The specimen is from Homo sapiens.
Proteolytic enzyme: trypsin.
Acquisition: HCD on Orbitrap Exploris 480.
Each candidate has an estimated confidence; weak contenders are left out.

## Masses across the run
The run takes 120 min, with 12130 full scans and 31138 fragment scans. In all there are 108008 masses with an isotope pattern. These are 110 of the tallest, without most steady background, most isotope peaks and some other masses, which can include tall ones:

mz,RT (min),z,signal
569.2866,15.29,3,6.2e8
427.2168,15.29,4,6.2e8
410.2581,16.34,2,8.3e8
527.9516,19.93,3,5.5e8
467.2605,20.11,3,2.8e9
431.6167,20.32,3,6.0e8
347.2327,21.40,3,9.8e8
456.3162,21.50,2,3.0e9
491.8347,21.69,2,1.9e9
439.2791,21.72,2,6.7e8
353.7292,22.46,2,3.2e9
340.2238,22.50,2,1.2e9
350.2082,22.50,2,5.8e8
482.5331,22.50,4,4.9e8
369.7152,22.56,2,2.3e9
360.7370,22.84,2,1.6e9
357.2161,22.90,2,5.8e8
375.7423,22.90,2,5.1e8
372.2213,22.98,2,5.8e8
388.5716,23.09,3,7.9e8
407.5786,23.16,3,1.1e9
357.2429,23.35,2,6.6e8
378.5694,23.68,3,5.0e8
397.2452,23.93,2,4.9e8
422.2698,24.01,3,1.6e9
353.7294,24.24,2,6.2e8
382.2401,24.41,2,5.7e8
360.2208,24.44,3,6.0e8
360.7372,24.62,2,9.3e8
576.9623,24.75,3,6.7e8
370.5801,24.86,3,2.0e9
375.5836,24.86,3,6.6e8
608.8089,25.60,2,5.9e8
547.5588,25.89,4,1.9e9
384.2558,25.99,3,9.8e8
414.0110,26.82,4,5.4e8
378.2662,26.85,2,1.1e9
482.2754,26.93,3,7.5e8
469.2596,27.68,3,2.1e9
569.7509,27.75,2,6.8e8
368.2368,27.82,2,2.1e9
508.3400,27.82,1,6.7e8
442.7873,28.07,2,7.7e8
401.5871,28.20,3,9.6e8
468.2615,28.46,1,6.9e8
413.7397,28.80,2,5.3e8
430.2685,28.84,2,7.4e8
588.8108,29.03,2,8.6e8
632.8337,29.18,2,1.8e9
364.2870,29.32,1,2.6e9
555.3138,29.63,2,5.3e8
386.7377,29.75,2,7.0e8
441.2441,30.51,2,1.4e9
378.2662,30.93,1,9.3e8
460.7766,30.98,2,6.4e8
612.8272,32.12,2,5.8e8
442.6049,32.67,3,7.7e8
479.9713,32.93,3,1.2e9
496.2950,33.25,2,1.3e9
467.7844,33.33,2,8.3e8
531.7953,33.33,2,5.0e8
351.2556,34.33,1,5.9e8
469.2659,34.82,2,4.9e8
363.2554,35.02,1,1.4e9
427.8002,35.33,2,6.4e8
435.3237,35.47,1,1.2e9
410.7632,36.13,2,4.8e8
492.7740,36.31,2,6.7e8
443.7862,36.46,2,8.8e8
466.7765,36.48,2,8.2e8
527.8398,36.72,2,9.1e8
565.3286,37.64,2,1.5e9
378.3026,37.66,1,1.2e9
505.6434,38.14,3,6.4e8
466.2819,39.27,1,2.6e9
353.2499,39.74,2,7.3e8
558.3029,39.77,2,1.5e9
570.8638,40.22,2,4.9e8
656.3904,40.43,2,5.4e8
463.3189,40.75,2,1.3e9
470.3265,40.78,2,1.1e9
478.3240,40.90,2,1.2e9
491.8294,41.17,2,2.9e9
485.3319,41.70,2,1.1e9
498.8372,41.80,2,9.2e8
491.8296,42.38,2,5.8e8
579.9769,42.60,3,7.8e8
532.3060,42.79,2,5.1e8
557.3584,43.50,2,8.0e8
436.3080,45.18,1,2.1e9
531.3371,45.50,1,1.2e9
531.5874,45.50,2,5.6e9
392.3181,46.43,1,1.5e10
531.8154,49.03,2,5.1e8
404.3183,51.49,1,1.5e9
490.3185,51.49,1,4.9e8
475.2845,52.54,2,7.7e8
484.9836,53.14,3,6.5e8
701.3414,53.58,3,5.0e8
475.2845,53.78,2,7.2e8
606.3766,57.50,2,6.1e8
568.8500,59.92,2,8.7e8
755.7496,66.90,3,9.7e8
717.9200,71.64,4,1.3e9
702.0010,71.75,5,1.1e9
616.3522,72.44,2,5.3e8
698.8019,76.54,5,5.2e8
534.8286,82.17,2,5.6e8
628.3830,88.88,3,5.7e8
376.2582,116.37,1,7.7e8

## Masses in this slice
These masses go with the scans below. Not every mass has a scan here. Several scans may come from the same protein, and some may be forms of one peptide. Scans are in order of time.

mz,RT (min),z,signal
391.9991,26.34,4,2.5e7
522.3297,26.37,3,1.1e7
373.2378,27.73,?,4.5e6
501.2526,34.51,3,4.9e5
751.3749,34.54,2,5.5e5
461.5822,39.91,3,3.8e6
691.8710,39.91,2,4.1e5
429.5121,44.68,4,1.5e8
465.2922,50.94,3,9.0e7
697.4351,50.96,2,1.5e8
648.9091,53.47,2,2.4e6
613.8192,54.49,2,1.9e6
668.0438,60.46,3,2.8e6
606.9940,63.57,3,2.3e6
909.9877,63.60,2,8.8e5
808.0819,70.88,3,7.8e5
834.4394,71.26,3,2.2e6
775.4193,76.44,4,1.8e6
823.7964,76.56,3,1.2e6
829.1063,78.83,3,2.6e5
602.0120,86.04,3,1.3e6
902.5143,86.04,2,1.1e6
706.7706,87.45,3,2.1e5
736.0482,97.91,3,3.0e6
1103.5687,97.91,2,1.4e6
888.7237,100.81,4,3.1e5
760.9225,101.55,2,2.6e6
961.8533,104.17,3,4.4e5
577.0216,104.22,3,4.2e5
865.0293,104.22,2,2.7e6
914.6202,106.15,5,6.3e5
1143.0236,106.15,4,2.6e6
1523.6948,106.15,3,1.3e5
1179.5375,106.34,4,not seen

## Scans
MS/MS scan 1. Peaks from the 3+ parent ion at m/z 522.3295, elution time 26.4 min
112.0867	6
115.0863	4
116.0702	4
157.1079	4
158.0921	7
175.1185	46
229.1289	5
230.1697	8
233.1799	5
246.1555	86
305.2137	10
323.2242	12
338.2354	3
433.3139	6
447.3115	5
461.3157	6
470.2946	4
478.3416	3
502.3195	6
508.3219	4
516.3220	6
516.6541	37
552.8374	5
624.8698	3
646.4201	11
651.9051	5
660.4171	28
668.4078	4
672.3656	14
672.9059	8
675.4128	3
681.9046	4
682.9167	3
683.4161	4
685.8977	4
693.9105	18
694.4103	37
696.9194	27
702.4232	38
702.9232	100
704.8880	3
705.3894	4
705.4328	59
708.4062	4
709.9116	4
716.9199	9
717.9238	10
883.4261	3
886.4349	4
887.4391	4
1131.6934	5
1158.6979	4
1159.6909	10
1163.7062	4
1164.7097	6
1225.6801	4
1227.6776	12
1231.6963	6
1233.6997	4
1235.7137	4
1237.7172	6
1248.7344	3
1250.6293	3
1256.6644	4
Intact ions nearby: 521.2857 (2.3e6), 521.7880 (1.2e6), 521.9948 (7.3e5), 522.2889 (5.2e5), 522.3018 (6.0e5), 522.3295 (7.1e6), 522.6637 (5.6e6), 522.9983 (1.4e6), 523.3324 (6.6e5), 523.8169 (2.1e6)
Annotation: 175.1185 = y1, 246.1555 = y2, 672.3656 = y6, 552.8374 = y7(2+), 461.3157 = b1, 447.3115 = b2(2+), 660.4171 = b6(2+), 157.1079 = y1-H2O, 158.0921 = y1-NH3, 229.1289 = y2-NH3, 651.9051 = b6-NH3(2+), 516.3220 = precursor-H2O(3+), 516.6541 = precursor-NH3(3+), 112.0867 = immonium R-NH3, 305.2137 = intact tag
Putative peptide: [TMTpro]-RK[TMTpro]PVTEAR
How sure: very likely
Also possible: none
Source protein: Lactotransferrin (LTF, P02788)

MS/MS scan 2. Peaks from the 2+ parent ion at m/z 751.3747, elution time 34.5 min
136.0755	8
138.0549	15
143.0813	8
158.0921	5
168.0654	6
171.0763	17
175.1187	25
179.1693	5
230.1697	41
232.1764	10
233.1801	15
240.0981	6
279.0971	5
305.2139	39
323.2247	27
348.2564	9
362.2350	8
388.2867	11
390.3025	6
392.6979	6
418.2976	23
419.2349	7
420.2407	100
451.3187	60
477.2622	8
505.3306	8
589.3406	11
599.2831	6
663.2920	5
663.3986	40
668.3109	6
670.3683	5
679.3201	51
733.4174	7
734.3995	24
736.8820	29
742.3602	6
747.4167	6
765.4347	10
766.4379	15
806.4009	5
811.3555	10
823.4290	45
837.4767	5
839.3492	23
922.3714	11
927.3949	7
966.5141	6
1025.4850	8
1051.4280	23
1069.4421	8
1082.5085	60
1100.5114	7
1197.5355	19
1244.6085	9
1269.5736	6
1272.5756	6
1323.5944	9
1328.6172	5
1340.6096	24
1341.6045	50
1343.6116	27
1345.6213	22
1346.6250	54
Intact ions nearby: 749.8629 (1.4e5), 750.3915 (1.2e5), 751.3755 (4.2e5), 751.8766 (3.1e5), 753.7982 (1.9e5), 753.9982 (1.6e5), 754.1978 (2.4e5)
Annotation: 451.3187 = y1, 663.3986 = y3, 823.4290 = y4, 1025.4850 = y6, 1082.5085 = y7, 420.2407 = b1, 477.2622 = b2, 679.3201 = b4, 839.3492 = b5, 1051.4280 = b7, 806.4009 = y4-NH3, 811.3555 = a5, 305.2139 = intact tag
Putative peptide: [TMTpro]-N[Deamidated]GSDC[Carbamidomethyl]PDK[TMTpro]
How sure: near certain
Also possible: none
Source protein: Lactotransferrin (LTF, P02788)

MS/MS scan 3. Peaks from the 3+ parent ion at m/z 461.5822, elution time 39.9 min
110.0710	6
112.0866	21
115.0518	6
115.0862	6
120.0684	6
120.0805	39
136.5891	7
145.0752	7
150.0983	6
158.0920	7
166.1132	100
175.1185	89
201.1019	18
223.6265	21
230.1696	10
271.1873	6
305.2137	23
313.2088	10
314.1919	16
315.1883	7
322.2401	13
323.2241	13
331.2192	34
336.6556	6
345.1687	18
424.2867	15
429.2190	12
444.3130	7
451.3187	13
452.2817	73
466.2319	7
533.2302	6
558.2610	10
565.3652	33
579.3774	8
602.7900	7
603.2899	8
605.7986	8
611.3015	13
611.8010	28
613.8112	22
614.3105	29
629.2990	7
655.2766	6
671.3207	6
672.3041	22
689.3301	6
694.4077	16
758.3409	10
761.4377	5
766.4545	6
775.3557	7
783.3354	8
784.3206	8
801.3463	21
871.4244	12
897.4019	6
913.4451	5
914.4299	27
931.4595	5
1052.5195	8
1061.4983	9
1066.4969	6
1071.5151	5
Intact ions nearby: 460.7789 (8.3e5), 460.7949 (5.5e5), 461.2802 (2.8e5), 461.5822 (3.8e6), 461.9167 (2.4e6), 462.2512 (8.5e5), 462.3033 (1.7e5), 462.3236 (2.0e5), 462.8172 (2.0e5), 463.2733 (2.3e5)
Annotation: 175.1185 = y1, 331.2192 = y2, 166.1132 = y2(2+), 223.6265 = y3(2+), 689.3301 = y5, 345.1687 = y5(2+), 931.4595 = y7, 466.2319 = y7(2+), 452.2817 = b1, 565.3652 = b2, 694.4077 = b3, 1052.5195 = b6, 158.0920 = y1-NH3, 313.2088 = y2-H2O, 314.1919 = y2-NH3, 429.2190 = y3-NH3, 558.2610 = y4-NH3, 671.3207 = y5-H2O, 672.3041 = y5-NH3, 336.6556 = y5-NH3(2+), 801.3463 = y6-NH3, 913.4451 = y7-H2O, 914.4299 = y7-NH3, 424.2867 = a1, 112.0866 = immonium R-NH3, 120.0805 = immonium F, 305.2137 = intact tag
Putative peptide: [TMTpro]-FLENEDRR
How sure: near certain
Also possible: none
Source protein: Alpha-1-antitrypsin (SERPINA1, P01009)

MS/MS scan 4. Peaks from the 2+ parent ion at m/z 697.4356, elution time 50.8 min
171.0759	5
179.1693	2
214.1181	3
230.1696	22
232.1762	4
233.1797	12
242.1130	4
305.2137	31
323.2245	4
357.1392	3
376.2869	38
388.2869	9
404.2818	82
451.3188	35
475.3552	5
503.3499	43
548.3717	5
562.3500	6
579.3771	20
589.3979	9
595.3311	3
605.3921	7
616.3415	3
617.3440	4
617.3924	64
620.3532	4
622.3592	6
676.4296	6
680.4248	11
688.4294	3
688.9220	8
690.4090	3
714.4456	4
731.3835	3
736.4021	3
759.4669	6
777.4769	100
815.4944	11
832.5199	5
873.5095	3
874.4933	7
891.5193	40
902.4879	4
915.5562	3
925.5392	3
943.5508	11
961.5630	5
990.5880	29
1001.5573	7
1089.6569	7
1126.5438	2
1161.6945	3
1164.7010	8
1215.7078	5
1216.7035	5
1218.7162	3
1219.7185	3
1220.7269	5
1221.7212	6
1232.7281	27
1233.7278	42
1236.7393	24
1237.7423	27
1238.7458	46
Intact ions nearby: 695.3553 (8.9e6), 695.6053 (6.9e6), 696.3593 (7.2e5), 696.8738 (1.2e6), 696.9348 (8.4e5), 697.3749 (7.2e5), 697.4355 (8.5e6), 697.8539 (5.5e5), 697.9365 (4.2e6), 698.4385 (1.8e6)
Annotation: 451.3188 = y1, 579.3771 = y2, 680.4248 = y3, 777.4769 = y4, 891.5193 = y5, 990.5880 = y6, 404.2818 = b1, 503.3499 = b2, 617.3924 = b3, 714.4456 = b4, 815.4944 = b5, 943.5508 = b6, 562.3500 = y2-NH3, 759.4669 = y4-H2O, 873.5095 = y5-H2O, 874.4933 = y5-NH3, 925.5392 = b6-H2O, 376.2869 = a1, 475.3552 = a2, 589.3979 = a3, 915.5562 = a6, 688.4294 = precursor-H2O(2+), 688.9220 = precursor-NH3(2+), 214.1181 = internal VN, 305.2137 = intact tag
Putative peptide: [TMTpro]-VVNPTQK[TMTpro]
How sure: near certain
Also possible: none
Source protein: Alpha-1-antitrypsin (SERPINA1, P01009) (or a close relative)

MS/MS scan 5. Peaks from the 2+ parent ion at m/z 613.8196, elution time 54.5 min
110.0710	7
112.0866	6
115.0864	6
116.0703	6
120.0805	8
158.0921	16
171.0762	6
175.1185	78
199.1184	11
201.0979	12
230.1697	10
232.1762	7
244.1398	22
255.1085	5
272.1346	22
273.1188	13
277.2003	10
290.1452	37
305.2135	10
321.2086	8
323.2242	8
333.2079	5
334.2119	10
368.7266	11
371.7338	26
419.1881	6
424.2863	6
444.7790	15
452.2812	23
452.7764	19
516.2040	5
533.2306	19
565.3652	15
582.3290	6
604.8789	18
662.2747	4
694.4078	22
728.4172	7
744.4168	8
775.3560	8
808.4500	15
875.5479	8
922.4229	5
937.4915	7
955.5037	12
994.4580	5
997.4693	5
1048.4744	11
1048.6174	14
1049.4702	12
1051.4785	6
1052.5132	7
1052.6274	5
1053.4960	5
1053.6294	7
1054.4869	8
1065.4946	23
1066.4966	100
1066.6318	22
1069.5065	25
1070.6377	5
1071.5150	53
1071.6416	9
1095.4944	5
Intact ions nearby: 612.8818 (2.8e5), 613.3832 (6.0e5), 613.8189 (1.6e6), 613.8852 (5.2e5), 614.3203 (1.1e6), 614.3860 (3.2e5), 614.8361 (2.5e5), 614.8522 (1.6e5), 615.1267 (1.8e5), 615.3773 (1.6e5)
Compared with scan 3, this peptide measures about 156.10 Da lighter. Shared peaks include scan 3's b1, b2, b3, b6 and y1. Shifted by that mass: scan 3's y5 to 533.2306 (y4 here), y7 to 775.3560 (y6 here).
Annotation: 175.1185 = y1, 290.1452 = y2, 419.1881 = y3, 533.2306 = y4, 662.2747 = y5, 775.3560 = y6, 452.2812 = b1, 565.3652 = b2, 694.4078 = b3, 808.4500 = b4, 937.4915 = b5, 1052.5132 = b6, 158.0921 = y1-NH3, 272.1346 = y2-H2O, 273.1188 = y2-NH3, 516.2040 = y4-NH3, 424.2863 = a1, 112.0866 = immonium R-NH3, 120.0805 = immonium F, 305.2135 = intact tag
Putative peptide: [TMTpro]-FLENEDR
How sure: near certain
Also possible: none
Source protein: Alpha-1-antitrypsin (SERPINA1, P01009)

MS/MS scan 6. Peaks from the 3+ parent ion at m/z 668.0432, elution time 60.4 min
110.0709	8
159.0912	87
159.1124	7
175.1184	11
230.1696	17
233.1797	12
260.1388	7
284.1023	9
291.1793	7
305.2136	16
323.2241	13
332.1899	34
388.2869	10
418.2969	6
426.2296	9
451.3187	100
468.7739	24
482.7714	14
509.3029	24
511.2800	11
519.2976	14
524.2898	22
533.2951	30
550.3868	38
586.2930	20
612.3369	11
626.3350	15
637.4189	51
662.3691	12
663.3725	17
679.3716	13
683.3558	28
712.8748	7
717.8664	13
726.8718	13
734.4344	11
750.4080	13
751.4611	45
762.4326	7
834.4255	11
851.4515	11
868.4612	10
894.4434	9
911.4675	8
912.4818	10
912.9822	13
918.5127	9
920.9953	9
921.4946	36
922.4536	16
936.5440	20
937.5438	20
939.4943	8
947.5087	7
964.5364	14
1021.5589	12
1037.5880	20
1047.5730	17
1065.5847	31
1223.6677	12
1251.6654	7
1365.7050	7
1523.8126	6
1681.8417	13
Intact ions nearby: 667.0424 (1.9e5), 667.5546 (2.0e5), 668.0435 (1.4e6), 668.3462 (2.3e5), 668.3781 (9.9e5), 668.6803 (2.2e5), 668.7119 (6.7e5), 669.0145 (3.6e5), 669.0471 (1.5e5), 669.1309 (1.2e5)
Annotation: 451.3187 = y1, 550.3868 = y2, 637.4189 = y3, 751.4611 = y4, 937.5438 = y5, 663.3725 = b3, 332.1899 = b3(2+), 851.4515 = b5, 426.2296 = b5(2+), 964.5364 = b6, 482.7714 = b6(2+), 1065.5847 = b7, 533.2951 = b7(2+), 1251.6654 = b8, 626.3350 = b8(2+), 1365.7050 = b9, 683.3558 = b9(2+), 726.8718 = b10(2+), 734.4344 = y4-NH3, 1021.5589 = y6-NH3, 511.2800 = y6-NH3(2+), 834.4255 = b5-NH3, 947.5087 = b6-NH3, 1047.5730 = b7-H2O, 524.2898 = b7-H2O(2+), 717.8664 = b10-H2O(2+), 936.5440 = a6, 1037.5880 = a7, 1223.6677 = a8, 662.3691 = precursor-NH3(3+), 159.0912 = immonium W, 305.2136 = intact tag
Putative peptide: [TMTpro]-RSDTSLTWNSVK[TMTpro]
How sure: near certain
Also possible: none
Source protein: Lactotransferrin (LTF, P02788)

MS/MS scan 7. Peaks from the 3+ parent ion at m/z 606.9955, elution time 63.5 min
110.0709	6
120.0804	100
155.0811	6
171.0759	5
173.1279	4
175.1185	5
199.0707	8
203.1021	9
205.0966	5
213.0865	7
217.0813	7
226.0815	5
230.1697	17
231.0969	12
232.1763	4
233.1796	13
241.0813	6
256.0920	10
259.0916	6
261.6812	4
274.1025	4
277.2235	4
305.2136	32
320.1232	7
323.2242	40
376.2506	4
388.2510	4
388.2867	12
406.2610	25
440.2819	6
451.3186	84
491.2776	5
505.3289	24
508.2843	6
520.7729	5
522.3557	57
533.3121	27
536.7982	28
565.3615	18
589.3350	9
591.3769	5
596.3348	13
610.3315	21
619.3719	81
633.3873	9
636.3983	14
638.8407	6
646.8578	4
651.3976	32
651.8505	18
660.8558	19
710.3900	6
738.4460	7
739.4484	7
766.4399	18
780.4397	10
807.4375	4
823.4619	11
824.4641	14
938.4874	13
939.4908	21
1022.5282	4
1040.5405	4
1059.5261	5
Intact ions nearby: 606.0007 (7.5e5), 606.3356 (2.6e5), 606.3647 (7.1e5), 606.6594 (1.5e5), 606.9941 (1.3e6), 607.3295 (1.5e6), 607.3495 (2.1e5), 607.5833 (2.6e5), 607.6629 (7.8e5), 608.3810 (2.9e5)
Annotation: 451.3186 = y1, 522.3557 = y2, 261.6812 = y2(2+), 651.3976 = y3, 780.4397 = y4, 406.2610 = b1, 505.3289 = b2, 619.3719 = b3, 766.4399 = b4, 823.4619 = b5, 938.4874 = b6, 633.3873 = y3-H2O, 591.3769 = a3, 738.4460 = a4, 199.0707 = internal DT-H2O, 203.1021 = internal TE-CO, 205.0966 = internal FG, 213.0865 = internal TE-H2O, 217.0813 = internal DT, 231.0969 = internal TE, 241.0813 = internal EE-H2O, 256.0920 = internal GDT-H2O, 259.0916 = internal EE, 274.1025 = internal GDT, 320.1232 = internal FGD, 120.0804 = immonium F, 305.2136 = intact tag
Putative peptide: [TMTpro]-TVNFGDTEEAK[TMTpro]
How sure: near certain
Also possible: none
Source protein: Alpha-1-antitrypsin (SERPINA1, P01009)

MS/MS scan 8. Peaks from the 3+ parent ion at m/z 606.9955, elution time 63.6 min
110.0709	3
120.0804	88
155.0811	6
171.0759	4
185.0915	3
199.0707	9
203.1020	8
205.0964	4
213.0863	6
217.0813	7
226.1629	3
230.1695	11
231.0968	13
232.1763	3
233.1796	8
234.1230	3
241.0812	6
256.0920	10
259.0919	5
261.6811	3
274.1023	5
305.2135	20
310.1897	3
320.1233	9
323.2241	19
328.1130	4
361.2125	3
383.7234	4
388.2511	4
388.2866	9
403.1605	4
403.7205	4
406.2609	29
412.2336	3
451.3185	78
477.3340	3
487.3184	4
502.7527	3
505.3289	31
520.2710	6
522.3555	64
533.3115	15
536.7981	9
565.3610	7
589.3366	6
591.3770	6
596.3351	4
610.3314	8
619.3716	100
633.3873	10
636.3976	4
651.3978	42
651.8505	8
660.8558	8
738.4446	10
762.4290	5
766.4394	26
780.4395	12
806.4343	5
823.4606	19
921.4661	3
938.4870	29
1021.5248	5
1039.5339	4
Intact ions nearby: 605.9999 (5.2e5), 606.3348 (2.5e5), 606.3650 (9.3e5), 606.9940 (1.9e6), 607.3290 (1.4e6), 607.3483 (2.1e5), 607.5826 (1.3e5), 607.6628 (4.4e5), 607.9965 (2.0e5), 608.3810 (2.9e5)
The same precursor as scan 7 and at about the same time. Recurring here: scan 7's b4, b5, b6, y1, y2, y2(2+), y3 and y4.
Annotation: 451.3185 = y1, 226.1629 = y1(2+), 522.3555 = y2, 261.6811 = y2(2+), 651.3978 = y3, 780.4395 = y4, 406.2609 = b1, 505.3289 = b2, 619.3716 = b3, 766.4394 = b4, 823.4606 = b5, 938.4870 = b6, 1039.5339 = b7, 633.3873 = y3-H2O, 762.4290 = y4-H2O, 487.3184 = b2-H2O, 806.4343 = b5-NH3, 921.4661 = b6-NH3, 1021.5248 = b7-H2O, 477.3340 = a2, 591.3770 = a3, 738.4446 = a4, 199.0707 = internal DT-H2O, 203.1020 = internal TE-CO, 205.0964 = internal FG, 213.0863 = internal TE-H2O, 217.0813 = internal DT, 231.0968 = internal TE, 241.0812 = internal EE-H2O, 256.0920 = internal GDT-H2O, 259.0919 = internal EE, 274.1023 = internal GDT, 320.1233 = internal FGD, 120.0804 = immonium F, 305.2135 = intact tag
Putative peptide: [TMTpro]-TVNFGDTEEAK[TMTpro]
How sure: near certain
Also possible: none
Source protein: Alpha-1-antitrypsin (SERPINA1, P01009)

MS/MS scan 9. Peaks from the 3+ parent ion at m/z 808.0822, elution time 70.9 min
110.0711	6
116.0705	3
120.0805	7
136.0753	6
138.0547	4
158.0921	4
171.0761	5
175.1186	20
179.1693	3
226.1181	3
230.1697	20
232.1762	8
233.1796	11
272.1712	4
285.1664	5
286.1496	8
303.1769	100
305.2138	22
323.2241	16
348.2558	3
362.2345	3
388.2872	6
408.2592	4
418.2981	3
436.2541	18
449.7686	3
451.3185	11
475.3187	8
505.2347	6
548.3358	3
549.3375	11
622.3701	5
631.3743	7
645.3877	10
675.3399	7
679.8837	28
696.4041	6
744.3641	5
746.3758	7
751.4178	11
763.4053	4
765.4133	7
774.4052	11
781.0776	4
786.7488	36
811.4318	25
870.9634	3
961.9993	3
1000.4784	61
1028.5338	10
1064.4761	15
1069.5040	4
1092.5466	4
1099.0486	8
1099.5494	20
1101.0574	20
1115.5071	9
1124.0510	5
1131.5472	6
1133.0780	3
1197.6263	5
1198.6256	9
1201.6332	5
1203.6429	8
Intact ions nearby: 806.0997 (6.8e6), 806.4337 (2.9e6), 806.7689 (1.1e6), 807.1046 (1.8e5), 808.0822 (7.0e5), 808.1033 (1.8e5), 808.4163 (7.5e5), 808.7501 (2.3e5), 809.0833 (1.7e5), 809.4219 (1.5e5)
Annotation: 175.1186 = y1, 303.1769 = y2, 505.2347 = y4, 675.3399 = y6, 746.3758 = y7, 1064.4761 = y10, 436.2541 = b1, 549.3375 = b2, 696.4041 = b3, 811.4318 = b4, 622.3701 = b5(2+), 679.8837 = b6(2+), 765.4133 = b8(2+), 158.0921 = y1-NH3, 285.1664 = y2-H2O, 286.1496 = y2-NH3, 1000.4784 = y10-CH4SO, 1115.5071 = y11-CH4SO, 408.2592 = a1, 786.7488 = precursor-CH4SO(3+), 120.0805 = immonium F, 305.2138 = intact tag
Putative peptide: [TMTpro]-MLFDK[TMTpro]N[Deamidated]GNM[Oxidation]AGISDQR
How sure: near certain
Also possible: none
Source protein: Heparin cofactor 2 (SERPIND1, P05546)

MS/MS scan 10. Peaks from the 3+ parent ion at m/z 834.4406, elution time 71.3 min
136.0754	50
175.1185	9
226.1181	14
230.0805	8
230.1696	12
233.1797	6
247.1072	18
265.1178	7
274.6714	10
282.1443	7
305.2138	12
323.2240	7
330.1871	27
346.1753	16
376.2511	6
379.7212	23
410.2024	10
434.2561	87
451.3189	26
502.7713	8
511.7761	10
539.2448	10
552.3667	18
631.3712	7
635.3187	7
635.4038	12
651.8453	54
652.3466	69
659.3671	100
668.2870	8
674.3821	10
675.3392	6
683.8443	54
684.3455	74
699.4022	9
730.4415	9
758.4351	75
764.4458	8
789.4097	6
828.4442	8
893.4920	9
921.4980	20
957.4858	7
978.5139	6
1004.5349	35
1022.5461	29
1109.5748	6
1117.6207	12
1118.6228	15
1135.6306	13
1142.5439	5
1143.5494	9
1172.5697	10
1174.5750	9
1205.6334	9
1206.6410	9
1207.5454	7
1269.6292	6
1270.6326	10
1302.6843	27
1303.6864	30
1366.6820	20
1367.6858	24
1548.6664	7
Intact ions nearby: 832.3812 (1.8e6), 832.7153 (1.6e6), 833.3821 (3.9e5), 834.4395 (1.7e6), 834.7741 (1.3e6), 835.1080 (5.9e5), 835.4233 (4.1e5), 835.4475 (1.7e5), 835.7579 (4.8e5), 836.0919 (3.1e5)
Annotation: 451.3189 = y1, 552.3667 = y2, 699.4022 = y3, 828.4442 = y4, 957.4858 = y5, 1172.5697 = y7, 1269.6292 = y8, 635.3187 = y8(2+), 1366.6820 = y9, 683.8443 = y9(2+), 434.2561 = b1, 659.3671 = b3, 758.4351 = b4, 921.4980 = b5, 1022.5461 = b6, 1135.6306 = b7, 635.4038 = y3-CH4SO, 764.4458 = y4-CH4SO, 893.4920 = y5-CH4SO, 1205.6334 = y8-CH4SO, 1302.6843 = y9-CH4SO, 651.8453 = y9-CH4SO(2+), 1004.5349 = b6-H2O, 1117.6207 = b7-H2O, 631.3712 = a3, 730.4415 = a4, 226.1181 = internal PQ, 247.1072 = internal YT-H2O, 265.1178 = internal YT, 282.1443 = internal PPS, 410.2024 = internal PPSQ, 539.2448 = internal PPSQE, 668.2870 = internal PPSQEE, 136.0754 = immonium Y, 305.2138 = intact tag, 652.3466 = y9-CH4SO(2+)+i, 684.3455 = y9(2+)+i, 1118.6228 = b7-H2O+i, 1206.6410 = y8-CH4SO+i, 1303.6864 = y9-CH4SO+i, 1367.6858 = y9+i
Putative peptide: [TMTpro]-EPQVYTLPPSQEEM[Oxidation]TK[TMTpro]
How sure: near certain
Also possible: none
Source protein: Immunoglobulin heavy constant gamma 4 (IGHG4, P01861)

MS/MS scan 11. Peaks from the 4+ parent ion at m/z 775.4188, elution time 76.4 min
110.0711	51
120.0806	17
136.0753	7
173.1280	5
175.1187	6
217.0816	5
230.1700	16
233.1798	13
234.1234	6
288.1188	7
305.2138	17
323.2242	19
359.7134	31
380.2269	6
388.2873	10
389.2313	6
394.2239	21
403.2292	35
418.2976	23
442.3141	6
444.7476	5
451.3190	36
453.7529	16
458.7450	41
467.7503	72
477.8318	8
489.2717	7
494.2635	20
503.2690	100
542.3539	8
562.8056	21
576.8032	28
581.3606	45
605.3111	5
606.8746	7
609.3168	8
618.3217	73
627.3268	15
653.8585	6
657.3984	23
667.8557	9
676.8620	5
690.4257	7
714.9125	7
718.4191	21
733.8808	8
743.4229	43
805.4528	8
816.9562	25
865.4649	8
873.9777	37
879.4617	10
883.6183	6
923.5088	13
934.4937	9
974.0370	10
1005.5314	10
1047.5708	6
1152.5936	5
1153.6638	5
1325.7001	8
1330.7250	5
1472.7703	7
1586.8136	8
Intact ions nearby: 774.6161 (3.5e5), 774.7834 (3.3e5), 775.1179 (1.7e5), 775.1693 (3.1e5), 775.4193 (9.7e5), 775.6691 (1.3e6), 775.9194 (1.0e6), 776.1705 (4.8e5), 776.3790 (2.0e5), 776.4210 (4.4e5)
Annotation: 451.3190 = y1, 883.6183 = y2, 442.3141 = y2(2+), 477.8318 = y3(2+), 542.3539 = y4(2+), 606.8746 = y5(2+), 657.3984 = y6(2+), 714.9125 = y7(2+), 743.4229 = y8(2+), 816.9562 = y9(2+), 873.9777 = y10(2+), 923.5088 = y11(2+), 974.0370 = y12(2+), 1047.5708 = y13(2+), 418.2976 = b1, 581.3606 = b2, 718.4191 = b3, 359.7134 = b3(2+), 805.4528 = b4, 403.2292 = b4(2+), 934.4937 = b5, 467.7503 = b5(2+), 1005.5314 = b6, 503.2690 = b6(2+), 1152.5936 = b7, 576.8032 = b7(2+), 627.3268 = b8(2+), 676.8620 = b9(2+), 733.8808 = b10(2+), 865.4649 = y10-NH3(2+), 394.2239 = b4-H2O(2+), 458.7450 = b5-H2O(2+), 494.2635 = b6-H2O(2+), 618.3217 = b8-H2O(2+), 667.8557 = b9-H2O(2+), 690.4257 = a3, 217.0816 = internal SE, 288.1188 = internal SEA, 110.0711 = immonium H, 120.0806 = immonium F, 136.0753 = immonium Y, 305.2138 = intact tag
Putative peptide: [TMTpro]-LYHSEAFTVNFGDTEEAK[TMTpro]K[TMTpro]
How sure: near certain
Also possible: none
Source protein: Alpha-1-antitrypsin (SERPINA1, P01009)

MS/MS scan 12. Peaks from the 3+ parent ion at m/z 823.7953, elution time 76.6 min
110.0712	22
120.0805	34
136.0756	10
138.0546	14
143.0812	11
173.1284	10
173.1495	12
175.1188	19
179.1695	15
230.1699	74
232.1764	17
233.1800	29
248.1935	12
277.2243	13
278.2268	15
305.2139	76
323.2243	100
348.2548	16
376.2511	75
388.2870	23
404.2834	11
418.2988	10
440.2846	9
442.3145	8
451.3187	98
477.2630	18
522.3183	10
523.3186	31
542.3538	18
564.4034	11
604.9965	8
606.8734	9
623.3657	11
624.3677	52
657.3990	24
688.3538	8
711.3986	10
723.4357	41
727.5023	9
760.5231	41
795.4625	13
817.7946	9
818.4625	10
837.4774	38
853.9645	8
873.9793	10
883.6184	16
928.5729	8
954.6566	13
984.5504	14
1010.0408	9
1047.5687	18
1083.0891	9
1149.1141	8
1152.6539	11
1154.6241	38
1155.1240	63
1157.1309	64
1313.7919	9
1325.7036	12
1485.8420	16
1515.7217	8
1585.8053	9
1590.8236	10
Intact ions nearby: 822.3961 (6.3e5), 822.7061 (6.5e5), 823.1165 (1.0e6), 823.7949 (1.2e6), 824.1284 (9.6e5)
Compared with scan 11, the neutral mass is about 629.28 Da lighter. Recurring here: that scan's y1, y2, y2(2+), y4(2+), y5(2+), y6(2+), y10(2+) and y13(2+). Shifted by that mass: scan 11's b6 to 376.2511 (b1 here), b7 to 523.3186 (b2 here).
Annotation: 451.3187 = y1, 883.6184 = y2, 442.3145 = y2(2+), 954.6566 = y3, 542.3538 = y4(2+), 606.8734 = y5(2+), 1313.7919 = y6, 657.3990 = y6(2+), 1485.8420 = y8, 873.9793 = y10(2+), 1047.5687 = y13(2+), 376.2511 = b1, 523.3186 = b2, 624.3677 = b3, 723.4357 = b4, 837.4774 = b5, 984.5504 = b6, 1515.7217 = b11, 1010.0408 = b13(2+), 348.2548 = a1, 817.7946 = precursor-H2O(3+), 120.0805 = immonium F, 305.2139 = intact tag
Putative peptide: [TMTpro]-AFTVNFGDTEEAK[TMTpro]K[TMTpro]
How sure: near certain
Also possible: none
Source protein: Alpha-1-antitrypsin (SERPINA1, P01009)

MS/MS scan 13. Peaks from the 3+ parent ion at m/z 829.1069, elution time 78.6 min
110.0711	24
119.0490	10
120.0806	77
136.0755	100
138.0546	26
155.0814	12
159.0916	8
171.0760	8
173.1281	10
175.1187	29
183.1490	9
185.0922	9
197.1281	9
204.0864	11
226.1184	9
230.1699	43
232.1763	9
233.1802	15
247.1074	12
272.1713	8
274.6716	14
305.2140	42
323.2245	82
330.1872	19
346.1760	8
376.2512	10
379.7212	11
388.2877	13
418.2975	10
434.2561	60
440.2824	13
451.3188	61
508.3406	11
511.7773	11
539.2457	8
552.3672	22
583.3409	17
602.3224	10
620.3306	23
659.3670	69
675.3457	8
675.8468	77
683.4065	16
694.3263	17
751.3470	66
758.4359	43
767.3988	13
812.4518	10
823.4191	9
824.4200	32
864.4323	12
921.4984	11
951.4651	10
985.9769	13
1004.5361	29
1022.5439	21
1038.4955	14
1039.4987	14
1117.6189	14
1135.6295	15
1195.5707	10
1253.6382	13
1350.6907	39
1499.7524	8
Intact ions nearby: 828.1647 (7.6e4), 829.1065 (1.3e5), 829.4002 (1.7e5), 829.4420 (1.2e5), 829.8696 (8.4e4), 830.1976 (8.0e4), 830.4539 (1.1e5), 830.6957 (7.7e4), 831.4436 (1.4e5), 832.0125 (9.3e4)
Compared with scan 10, the neutral mass is about 16.00 Da lighter. Shared peaks include scan 10's b1, b3, b4, b5, b6, b7, y1 and y2. Shifted by that mass, divided by the ion's charge: scan 10's y3 to 683.4065, y4 to 812.4518, y8 to 1253.6382, y9 to 1350.6907, y9(2+) to 675.8468.
Annotation: 451.3188 = y1, 552.3672 = y2, 683.4065 = y3, 812.4518 = y4, 1253.6382 = y8, 1350.6907 = y9, 675.8468 = y9(2+), 434.2561 = b1, 659.3670 = b3, 758.4359 = b4, 921.4984 = b5, 1022.5439 = b6, 1135.6295 = b7, 1004.5361 = b6-H2O, 1117.6189 = b7-H2O, 185.0922 = internal PS, 226.1184 = internal PQ, 539.2457 = internal PPSQE, 136.0755 = immonium Y, 305.2140 = intact tag
Putative peptide: [TMTpro]-EPQVYTLPPSQEEMTK[TMTpro]
How sure: near certain
Also possible: none
Source protein: Immunoglobulin heavy constant gamma 4 (IGHG4, P01861)

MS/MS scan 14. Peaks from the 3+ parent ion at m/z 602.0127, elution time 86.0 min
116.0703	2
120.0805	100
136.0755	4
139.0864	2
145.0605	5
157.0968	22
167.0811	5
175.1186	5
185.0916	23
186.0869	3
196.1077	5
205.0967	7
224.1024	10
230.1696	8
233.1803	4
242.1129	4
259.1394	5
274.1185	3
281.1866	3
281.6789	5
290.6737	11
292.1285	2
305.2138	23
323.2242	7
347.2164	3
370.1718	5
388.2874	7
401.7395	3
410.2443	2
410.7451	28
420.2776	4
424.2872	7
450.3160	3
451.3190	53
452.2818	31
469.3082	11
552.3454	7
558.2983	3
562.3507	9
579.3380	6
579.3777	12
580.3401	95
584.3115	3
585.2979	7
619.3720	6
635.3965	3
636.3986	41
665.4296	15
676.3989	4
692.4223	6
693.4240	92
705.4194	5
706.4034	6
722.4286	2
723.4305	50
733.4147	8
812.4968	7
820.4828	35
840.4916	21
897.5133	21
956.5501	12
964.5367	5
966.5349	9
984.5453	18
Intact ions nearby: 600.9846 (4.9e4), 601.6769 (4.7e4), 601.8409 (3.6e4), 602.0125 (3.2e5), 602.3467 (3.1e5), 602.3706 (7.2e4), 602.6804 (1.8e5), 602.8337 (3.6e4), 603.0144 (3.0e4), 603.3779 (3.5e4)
Annotation: 451.3190 = y1, 579.3777 = y2, 636.3986 = y3, 723.4305 = y4, 820.4828 = y5, 410.7451 = y5(2+), 964.5367 = y7, 452.2818 = b1, 580.3401 = b2, 693.4240 = b3, 840.4916 = b4, 897.5133 = b5, 984.5453 = b6, 562.3507 = y2-NH3, 281.6789 = y2-NH3(2+), 619.3720 = y3-NH3, 705.4194 = y4-H2O, 706.4034 = y4-NH3, 401.7395 = y5-H2O(2+), 676.3989 = b3-NH3, 966.5349 = b6-H2O, 424.2872 = a1, 552.3454 = a2, 665.4296 = a3, 812.4968 = a4, 956.5501 = a6, 145.0605 = internal GS, 157.0968 = internal SP-CO, 167.0811 = internal SP-H2O, 185.0916 = internal SP, 186.0869 = internal GQ, 205.0967 = internal FG, 224.1024 = internal GSP-H2O, 242.1129 = internal GSP, 274.1185 = internal FGS-H2O, 292.1285 = internal FGS, 370.1718 = internal PSGQ, 120.0805 = immonium F, 305.2138 = intact tag
Putative peptide: [TMTpro]-FQLFGSPSGQK[TMTpro]
How sure: near certain
Also possible: none
Source protein: Lactotransferrin (LTF, P02788)

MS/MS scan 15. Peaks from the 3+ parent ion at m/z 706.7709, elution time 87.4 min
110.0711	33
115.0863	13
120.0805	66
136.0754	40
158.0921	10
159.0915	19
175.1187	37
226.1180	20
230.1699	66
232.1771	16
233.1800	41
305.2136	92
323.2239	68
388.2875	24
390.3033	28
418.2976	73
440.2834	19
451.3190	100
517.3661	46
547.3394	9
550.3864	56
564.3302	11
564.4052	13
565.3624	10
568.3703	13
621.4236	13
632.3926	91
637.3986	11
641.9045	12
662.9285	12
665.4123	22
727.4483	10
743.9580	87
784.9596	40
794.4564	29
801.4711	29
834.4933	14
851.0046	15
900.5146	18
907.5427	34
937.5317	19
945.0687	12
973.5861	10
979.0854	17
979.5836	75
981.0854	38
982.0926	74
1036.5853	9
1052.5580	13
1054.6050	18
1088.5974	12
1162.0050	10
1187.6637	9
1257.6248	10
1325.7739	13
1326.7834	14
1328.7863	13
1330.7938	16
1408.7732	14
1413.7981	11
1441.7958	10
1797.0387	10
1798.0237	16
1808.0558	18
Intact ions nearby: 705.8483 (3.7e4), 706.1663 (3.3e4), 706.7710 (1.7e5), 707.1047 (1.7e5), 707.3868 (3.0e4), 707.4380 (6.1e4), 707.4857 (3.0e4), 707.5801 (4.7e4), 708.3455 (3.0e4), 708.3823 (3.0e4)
Annotation: 451.3190 = y1, 550.3864 = y2, 665.4123 = y3, 794.4564 = y4, 907.5427 = y5, 1054.6050 = y6, 743.9580 = y7(2+), 801.4711 = y8(2+), 851.0046 = y9(2+), 418.2976 = b1, 517.3661 = b2, 632.3926 = b3, 662.9285 = b6(2+), 727.4483 = b7(2+), 784.9596 = b8(2+), 834.4933 = b9(2+), 390.3033 = a1, 120.0805 = immonium F, 305.2136 = intact tag
Putative peptide: [TMTpro]-LVDK[TMTpro]FLEDVK[TMTpro]
How sure: near certain
Also possible: none
Source protein: Alpha-1-antitrypsin (SERPINA1, P01009)

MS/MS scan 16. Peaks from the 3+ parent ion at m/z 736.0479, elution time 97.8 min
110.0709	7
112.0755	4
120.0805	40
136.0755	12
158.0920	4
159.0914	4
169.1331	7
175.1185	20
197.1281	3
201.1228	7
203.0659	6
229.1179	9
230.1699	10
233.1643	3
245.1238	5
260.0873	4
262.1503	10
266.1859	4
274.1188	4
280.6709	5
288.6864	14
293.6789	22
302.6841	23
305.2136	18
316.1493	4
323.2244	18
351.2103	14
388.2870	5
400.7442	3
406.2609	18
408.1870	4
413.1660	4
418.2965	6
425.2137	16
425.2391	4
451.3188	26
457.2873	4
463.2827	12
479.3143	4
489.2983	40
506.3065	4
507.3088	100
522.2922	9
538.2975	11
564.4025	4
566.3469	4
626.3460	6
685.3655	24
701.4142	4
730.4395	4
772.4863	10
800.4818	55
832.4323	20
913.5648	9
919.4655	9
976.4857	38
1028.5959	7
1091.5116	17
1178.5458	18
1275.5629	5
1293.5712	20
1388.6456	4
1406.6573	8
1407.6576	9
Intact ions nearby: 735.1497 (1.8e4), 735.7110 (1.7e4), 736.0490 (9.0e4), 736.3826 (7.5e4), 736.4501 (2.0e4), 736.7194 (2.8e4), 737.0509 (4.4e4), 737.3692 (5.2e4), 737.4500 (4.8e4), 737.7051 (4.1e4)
Annotation: 175.1185 = y1, 262.1503 = y2, 425.2137 = y3, 538.2975 = y4, 685.3655 = y5, 832.4323 = y6, 919.4655 = y7, 976.4857 = y8, 1091.5116 = y9, 1178.5458 = y10, 1293.5712 = y11, 1406.6573 = y12, 406.2609 = b1, 507.3088 = b2, 701.4142 = b4, 800.4818 = b5, 913.5648 = b6, 1028.5959 = b7, 158.0920 = y1-NH3, 245.1238 = y2-NH3, 408.1870 = y3-NH3, 1275.5629 = y11-H2O, 1388.6456 = y12-H2O, 489.2983 = b2-H2O, 479.3143 = a2, 772.4863 = a5, 169.1331 = internal PV-CO, 197.1281 = internal PV, 201.1228 = internal LD-CO, 203.0659 = internal DS, 229.1179 = internal LD, 260.0873 = internal SDG, 316.1493 = internal LDS, 425.2391 = internal PVLD, 522.2922 = internal PPVLD, 120.0805 = immonium F, 136.0755 = immonium Y, 305.2136 = intact tag, 1407.6576 = y12+i
Putative peptide: [TMTpro]-TTPPVLDSDGSFFLYSR
How sure: near certain
Also possible: none
Source protein: Immunoglobulin heavy constant gamma 4 (IGHG4, P01861)

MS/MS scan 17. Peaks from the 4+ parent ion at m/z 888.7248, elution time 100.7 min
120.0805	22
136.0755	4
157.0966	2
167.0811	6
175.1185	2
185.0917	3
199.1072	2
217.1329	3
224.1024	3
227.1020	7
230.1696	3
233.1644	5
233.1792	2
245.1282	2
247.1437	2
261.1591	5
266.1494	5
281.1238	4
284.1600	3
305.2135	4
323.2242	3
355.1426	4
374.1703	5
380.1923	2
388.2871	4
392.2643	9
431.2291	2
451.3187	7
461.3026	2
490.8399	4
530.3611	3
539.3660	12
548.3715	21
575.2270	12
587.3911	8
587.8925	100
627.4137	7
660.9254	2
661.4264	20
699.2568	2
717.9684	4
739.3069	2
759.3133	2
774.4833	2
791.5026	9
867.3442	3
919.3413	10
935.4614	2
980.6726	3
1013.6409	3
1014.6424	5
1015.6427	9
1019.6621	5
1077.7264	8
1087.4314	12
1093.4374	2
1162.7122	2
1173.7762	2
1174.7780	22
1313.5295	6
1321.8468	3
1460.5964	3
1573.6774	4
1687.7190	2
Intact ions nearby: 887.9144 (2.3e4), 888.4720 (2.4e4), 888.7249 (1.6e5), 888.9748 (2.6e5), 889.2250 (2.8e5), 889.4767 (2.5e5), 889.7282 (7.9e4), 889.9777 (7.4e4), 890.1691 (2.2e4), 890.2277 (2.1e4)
Annotation: 451.3187 = y1, 548.3715 = y2, 980.6726 = y3, 490.8399 = y3(2+), 1077.7264 = y4, 539.3660 = y4(2+), 1174.7780 = y5, 587.8925 = y5(2+), 392.2643 = y5(3+), 1321.8468 = y6, 661.4264 = y6(2+), 717.9684 = y7(2+), 791.5026 = y8(2+), 575.2270 = b5, 759.3133 = b7, 919.3413 = b8, 1087.4314 = b10, 1313.5295 = b12, 1460.5964 = b13, 1573.6774 = b14, 1687.7190 = b16, 530.3611 = y2-H2O, 157.0966 = internal PS-CO, 167.0811 = internal PS-H2O, 185.0917 = internal PS, 199.1072 = internal PE-CO, 217.1329 = internal FP-CO, 227.1020 = internal PE, 233.1644 = internal FL-CO, 245.1282 = internal FP, 247.1437 = internal VF, 261.1591 = internal FL, 266.1494 = internal PAP, 284.1600 = internal PSV, 355.1426 = internal PPC[Carbamidomethyl], 374.1703 = internal PEF, 431.2291 = internal PSVF, 627.4137 = internal PPK[TMTpro], 699.2568 = internal PPC[Carbamidomethyl]PSC[Carbamidomethyl], 774.4833 = internal FPPK[TMTpro], 120.0805 = immonium F, 136.0755 = immonium Y, 305.2135 = intact tag
Putative peptide: YGPPC[Carbamidomethyl]PSC[Carbamidomethyl]PAPEFLGGPSVFLFPPK[TMTpro]PK[TMTpro]
How sure: near certain
Also possible: none
Source protein: Immunoglobulin heavy constant gamma 4 (IGHG4, P01861)

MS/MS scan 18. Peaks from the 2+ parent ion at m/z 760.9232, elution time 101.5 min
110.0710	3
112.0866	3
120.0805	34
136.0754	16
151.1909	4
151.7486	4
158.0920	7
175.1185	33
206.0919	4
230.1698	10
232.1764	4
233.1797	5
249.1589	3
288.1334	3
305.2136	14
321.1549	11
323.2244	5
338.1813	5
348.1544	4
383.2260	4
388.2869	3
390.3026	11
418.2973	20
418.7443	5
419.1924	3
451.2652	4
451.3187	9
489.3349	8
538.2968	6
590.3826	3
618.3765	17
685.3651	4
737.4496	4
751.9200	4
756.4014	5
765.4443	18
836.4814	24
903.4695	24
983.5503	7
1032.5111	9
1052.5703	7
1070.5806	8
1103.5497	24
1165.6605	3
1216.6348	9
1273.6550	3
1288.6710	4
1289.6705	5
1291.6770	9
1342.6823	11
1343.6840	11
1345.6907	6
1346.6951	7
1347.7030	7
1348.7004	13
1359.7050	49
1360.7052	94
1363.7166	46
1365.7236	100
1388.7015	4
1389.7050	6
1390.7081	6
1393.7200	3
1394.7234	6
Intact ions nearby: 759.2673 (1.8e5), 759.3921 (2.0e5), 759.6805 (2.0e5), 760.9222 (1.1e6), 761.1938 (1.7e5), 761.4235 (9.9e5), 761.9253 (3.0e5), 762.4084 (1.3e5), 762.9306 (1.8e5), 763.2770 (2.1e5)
Annotation: 175.1185 = y1, 338.1813 = y2, 451.2652 = y3, 538.2968 = y4, 685.3651 = y5, 756.4014 = y6, 903.4695 = y7, 1032.5111 = y8, 1103.5497 = y9, 418.2973 = b1, 489.3349 = b2, 618.3765 = b3, 765.4443 = b4, 836.4814 = b5, 983.5503 = b6, 1070.5806 = b7, 158.0920 = y1-NH3, 321.1549 = y2-NH3, 1052.5703 = b7-H2O, 1165.6605 = b8-H2O, 390.3026 = a1, 590.3826 = a3, 737.4496 = a4, 751.9200 = precursor-H2O(2+), 348.1544 = internal AEF, 419.1924 = internal AEFA, 112.0866 = immonium R-NH3, 120.0805 = immonium F, 136.0754 = immonium Y, 305.2136 = intact tag
Putative peptide: [TMTpro]-LAEFAFSLYR
How sure: near certain
Also possible: none
Source protein: Alpha-1-antitrypsin (SERPINA1, P01009)

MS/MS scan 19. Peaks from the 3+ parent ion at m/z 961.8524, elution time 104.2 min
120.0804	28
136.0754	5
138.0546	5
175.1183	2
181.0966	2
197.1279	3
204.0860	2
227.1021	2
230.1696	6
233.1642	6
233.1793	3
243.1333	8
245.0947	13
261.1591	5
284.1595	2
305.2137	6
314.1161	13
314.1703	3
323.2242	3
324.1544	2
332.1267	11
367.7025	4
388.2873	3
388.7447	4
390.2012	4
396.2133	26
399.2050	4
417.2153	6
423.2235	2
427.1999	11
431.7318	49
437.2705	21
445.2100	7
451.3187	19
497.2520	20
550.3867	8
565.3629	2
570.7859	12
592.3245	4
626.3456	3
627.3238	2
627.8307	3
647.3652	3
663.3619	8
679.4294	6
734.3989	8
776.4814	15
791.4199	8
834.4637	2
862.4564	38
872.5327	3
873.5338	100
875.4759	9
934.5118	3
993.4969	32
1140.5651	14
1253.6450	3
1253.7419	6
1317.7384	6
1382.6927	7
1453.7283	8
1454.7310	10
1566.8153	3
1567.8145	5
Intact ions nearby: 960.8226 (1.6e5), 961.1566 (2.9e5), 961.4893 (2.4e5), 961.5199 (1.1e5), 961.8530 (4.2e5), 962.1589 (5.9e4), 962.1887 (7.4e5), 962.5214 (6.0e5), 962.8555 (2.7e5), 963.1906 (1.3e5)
Annotation: 451.3187 = y1, 550.3867 = y2, 679.4294 = y3, 776.4814 = y4, 388.7447 = y4(2+), 873.5338 = y5, 437.2705 = y5(2+), 1317.7384 = y9, 592.3245 = b3, 663.3619 = b4, 734.3989 = b5, 791.4199 = b6, 862.4564 = b7, 993.4969 = b8, 1140.5651 = b9, 1253.6450 = b10, 1382.6927 = b11, 1453.7283 = b12, 1566.8153 = b13, 1253.7419 = y9-CH4SO, 834.4637 = a7, 227.1021 = internal PE, 233.1642 = internal FL-CO, 243.1333 = internal LE, 245.0947 = internal PM[Oxidation], 261.1591 = internal FL, 314.1161 = internal PM[Oxidation]S-H2O, 314.1703 = internal LEA, 324.1544 = internal PPE, 332.1267 = internal PM[Oxidation]S, 390.2012 = internal FLE, 423.2235 = internal PPEV, 445.2100 = internal IPM[Oxidation]S, 120.0804 = immonium F, 305.2137 = intact tag, 1454.7310 = b12+i, 1567.8145 = b13+i
Putative peptide: [TMTpro]-GTEAAGAMFLEAIPM[Oxidation]SIPPEVK[TMTpro]
How sure: near certain
Also possible: none
Source protein: Alpha-1-antitrypsin (SERPINA1, P01009)

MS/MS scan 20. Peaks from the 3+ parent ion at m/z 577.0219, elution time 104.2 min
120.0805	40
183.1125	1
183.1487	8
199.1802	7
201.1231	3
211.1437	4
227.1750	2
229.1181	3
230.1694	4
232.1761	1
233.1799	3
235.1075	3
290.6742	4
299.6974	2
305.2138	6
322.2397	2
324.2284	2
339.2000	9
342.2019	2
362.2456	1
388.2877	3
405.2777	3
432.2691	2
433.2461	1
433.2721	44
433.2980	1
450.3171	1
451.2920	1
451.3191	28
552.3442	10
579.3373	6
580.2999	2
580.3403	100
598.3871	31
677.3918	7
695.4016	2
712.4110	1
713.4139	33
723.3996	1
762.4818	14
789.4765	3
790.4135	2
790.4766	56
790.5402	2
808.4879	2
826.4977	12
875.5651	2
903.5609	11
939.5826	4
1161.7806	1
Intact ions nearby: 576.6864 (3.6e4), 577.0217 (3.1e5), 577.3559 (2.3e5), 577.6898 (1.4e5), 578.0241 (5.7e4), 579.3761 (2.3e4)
Annotation: 451.3191 = y1, 598.3871 = y2, 299.6974 = y2(2+), 713.4139 = y3, 826.4977 = y4, 939.5826 = y5, 433.2721 = b1, 580.3403 = b2, 677.3918 = b3, 790.4766 = b4, 903.5609 = b5, 695.4016 = y3-H2O, 808.4879 = y4-H2O, 405.2777 = a1, 552.3442 = a2, 762.4818 = a4, 875.5651 = a5, 183.1487 = internal PI-CO, 199.1802 = internal IL-CO, 201.1231 = internal LD-CO, 211.1437 = internal PI, 227.1750 = internal IL, 229.1181 = internal LD, 324.2284 = internal PIL, 342.2019 = internal LLD, 120.0805 = immonium F, 305.2138 = intact tag
Putative peptide: [TMTpro]-QFPILLDFK[TMTpro]
How sure: near certain
Also possible: none
Source protein: Heparin cofactor 2 (SERPIND1, P05546)

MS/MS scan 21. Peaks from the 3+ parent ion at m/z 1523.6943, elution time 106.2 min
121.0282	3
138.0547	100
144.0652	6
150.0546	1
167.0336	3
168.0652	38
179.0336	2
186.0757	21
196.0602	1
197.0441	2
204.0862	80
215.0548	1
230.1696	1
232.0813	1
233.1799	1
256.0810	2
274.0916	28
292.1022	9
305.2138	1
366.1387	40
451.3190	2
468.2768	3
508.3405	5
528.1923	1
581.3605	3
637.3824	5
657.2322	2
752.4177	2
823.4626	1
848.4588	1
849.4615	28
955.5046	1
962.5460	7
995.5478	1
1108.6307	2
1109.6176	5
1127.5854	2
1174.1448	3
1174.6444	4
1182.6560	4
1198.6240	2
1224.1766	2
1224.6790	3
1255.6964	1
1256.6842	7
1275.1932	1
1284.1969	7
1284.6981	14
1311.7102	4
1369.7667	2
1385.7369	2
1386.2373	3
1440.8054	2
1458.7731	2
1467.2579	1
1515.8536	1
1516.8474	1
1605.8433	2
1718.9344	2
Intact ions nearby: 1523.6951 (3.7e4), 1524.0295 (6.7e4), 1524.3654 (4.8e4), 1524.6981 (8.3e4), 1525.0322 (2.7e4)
Annotation: 451.3190 = y1, 508.3405 = y2, 637.3824 = y3, 849.4615 = y5, 962.5460 = y6, 1109.6176 = y7, 1256.6842 = y8, 1369.7667 = y9, 1440.8054 = y10, 468.2768 = b1, 581.3605 = b2, 752.4177 = b4, 823.4626 = b5, 995.5478 = b7, 1108.6307 = b8, 1255.6964 = b9, 1515.8536 = b11, 1385.7369 = b10-NH3, 138.0547 = ox HexNAc fragment, 144.0652 = ox HexNAc fragment, 168.0652 = ox HexNAc-2H2O, 186.0757 = ox HexNAc-H2O, 204.0862 = ox HexNAc, 274.0916 = ox NeuAc-H2O, 292.1022 = ox NeuAc, 366.1387 = ox HexHexNAc, 528.1923 = ox Hex2HexNAc, 657.2322 = ox HexHexNAcNeuAc, 1182.6560 = Y0(2+), 1284.1969 = Y1(2+), 305.2138 = intact tag, 1284.6981 = Y1(2+)+i, 1516.8474 = b11+i
Putative peptide: [TMTpro]-YLGN[Glycan:HexNAc4Hex5NeuAc2]ATAIFFLPDEGK[TMTpro]
How sure: very likely
Also possible: none
Source protein: Alpha-1-antitrypsin (SERPINA1, P01009)

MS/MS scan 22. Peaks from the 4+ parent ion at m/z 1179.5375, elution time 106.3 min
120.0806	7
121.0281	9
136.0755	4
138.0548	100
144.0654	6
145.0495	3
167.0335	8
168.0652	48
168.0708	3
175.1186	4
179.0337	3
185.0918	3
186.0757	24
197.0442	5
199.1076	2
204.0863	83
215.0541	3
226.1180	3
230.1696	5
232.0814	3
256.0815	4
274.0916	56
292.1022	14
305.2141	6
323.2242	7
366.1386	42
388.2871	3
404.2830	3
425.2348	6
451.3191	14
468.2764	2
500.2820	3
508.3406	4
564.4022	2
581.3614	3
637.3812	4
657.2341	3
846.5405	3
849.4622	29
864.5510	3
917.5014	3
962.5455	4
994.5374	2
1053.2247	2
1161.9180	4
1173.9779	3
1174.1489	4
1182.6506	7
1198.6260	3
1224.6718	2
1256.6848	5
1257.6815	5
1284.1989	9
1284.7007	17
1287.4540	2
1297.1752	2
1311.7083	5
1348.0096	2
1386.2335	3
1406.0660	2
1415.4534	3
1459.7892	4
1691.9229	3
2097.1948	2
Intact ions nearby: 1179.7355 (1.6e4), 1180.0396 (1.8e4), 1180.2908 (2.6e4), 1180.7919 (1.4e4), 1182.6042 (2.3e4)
Annotation: 451.3191 = y1, 508.3406 = y2, 637.3812 = y3, 849.4622 = y5, 425.2348 = y5(2+), 962.5455 = y6, 1256.6848 = y8, 468.2764 = b1, 581.3614 = b2, 138.0548 = ox HexNAc fragment, 144.0654 = ox HexNAc fragment, 168.0652 = ox HexNAc-2H2O, 186.0757 = ox HexNAc-H2O, 204.0863 = ox HexNAc, 366.1386 = ox HexHexNAc, 1182.6506 = Y0(2+), 1284.1989 = Y1(2+), 120.0806 = immonium F, 136.0755 = immonium Y, 305.2141 = intact tag, 1257.6815 = y8+i, 1284.7007 = Y1(2+)+i
Putative peptide: [TMTpro]-YLGNATAIFFLPDEGK[TMTpro] plus an N-glycan near 2351 Da; its composition is open
How sure: very likely
Also possible: none
Source protein: Alpha-1-antitrypsin (SERPINA1, P01009)

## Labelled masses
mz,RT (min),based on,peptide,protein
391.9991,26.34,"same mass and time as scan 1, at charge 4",[TMTpro]-RK[TMTpro]PVTEAR,LTF
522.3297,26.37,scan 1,[TMTpro]-RK[TMTpro]PVTEAR,LTF
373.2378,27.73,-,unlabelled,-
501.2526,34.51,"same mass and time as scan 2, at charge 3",[TMTpro]-N[Deamidated]GSDC[Carbamidomethyl]PDK[TMTpro],LTF
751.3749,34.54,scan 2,[TMTpro]-N[Deamidated]GSDC[Carbamidomethyl]PDK[TMTpro],LTF
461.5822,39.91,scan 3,[TMTpro]-FLENEDRR,SERPINA1
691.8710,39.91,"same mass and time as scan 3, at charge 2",[TMTpro]-FLENEDRR,SERPINA1
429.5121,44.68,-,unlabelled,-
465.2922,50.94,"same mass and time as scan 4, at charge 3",[TMTpro]-VVNPTQK[TMTpro],SERPINA1 (or a close relative)
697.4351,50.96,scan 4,[TMTpro]-VVNPTQK[TMTpro],SERPINA1 (or a close relative)
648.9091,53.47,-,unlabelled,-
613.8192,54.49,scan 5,[TMTpro]-FLENEDR,SERPINA1
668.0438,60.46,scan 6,[TMTpro]-RSDTSLTWNSVK[TMTpro],LTF
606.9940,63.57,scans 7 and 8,[TMTpro]-TVNFGDTEEAK[TMTpro],SERPINA1
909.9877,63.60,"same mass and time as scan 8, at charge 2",[TMTpro]-TVNFGDTEEAK[TMTpro],SERPINA1
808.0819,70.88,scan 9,[TMTpro]-MLFDK[TMTpro]N[Deamidated]GNM[Oxidation]AGISDQR,SERPIND1
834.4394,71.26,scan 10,[TMTpro]-EPQVYTLPPSQEEM[Oxidation]TK[TMTpro],IGHG4
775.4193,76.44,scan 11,[TMTpro]-LYHSEAFTVNFGDTEEAK[TMTpro]K[TMTpro],SERPINA1
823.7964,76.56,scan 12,[TMTpro]-AFTVNFGDTEEAK[TMTpro]K[TMTpro],SERPINA1
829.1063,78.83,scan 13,[TMTpro]-EPQVYTLPPSQEEMTK[TMTpro],IGHG4
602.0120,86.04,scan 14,[TMTpro]-FQLFGSPSGQK[TMTpro],LTF
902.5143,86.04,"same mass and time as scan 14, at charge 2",[TMTpro]-FQLFGSPSGQK[TMTpro],LTF
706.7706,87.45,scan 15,[TMTpro]-LVDK[TMTpro]FLEDVK[TMTpro],SERPINA1
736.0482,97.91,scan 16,[TMTpro]-TTPPVLDSDGSFFLYSR,IGHG4
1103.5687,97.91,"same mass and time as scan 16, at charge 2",[TMTpro]-TTPPVLDSDGSFFLYSR,IGHG4
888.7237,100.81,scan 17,YGPPC[Carbamidomethyl]PSC[Carbamidomethyl]PAPEFLGGPSVFLFPPK[TMTpro]PK[TMTpro],IGHG4
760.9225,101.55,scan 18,[TMTpro]-LAEFAFSLYR,SERPINA1
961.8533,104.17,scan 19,[TMTpro]-GTEAAGAMFLEAIPM[Oxidation]SIPPEVK[TMTpro],SERPINA1
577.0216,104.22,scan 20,[TMTpro]-QFPILLDFK[TMTpro],SERPIND1
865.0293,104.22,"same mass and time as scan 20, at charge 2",[TMTpro]-QFPILLDFK[TMTpro],SERPIND1
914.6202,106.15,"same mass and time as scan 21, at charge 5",[TMTpro]-YLGN[Glycan:HexNAc4Hex5NeuAc2]ATAIFFLPDEGK[TMTpro],SERPINA1
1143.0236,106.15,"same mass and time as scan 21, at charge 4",[TMTpro]-YLGN[Glycan:HexNAc4Hex5NeuAc2]ATAIFFLPDEGK[TMTpro],SERPINA1
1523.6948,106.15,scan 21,[TMTpro]-YLGN[Glycan:HexNAc4Hex5NeuAc2]ATAIFFLPDEGK[TMTpro],SERPINA1
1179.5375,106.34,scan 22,[TMTpro]-YLGNATAIFFLPDEGK[TMTpro] plus an N-glycan near 2351 Da; its composition is open,SERPINA1

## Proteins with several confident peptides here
- Scans 1, 2, 6 and 14: 4 peptides of Lactotransferrin (LTF, P02788). These scans cover residues 305-315, 462-473, 599-606 and 642-649 of its 710 residues.
- Scans 3, 4, 5, 7, 8, 11, 12, 15, 18, 19, 21 and 22: 10 peptides of Alpha-1-antitrypsin (SERPINA1, P01009). These scans cover residues 54-63, 150-159, 161-179, 268-283, 299-306, 368-389 and 412-418 of its 418 residues. 1 of the peptides could also come from a close relative.
- Scans 9 and 20: 2 peptides of Heparin cofactor 2 (SERPIND1, P05546). These scans cover residues 229-237 and 416-431 of its 499 residues.
- Scans 10, 13, 16 and 17: 3 peptides of Immunoglobulin heavy constant gamma 4 (IGHG4, P01861). These scans cover residues 102-128, 225-240 and 273-289 of its 396 residues.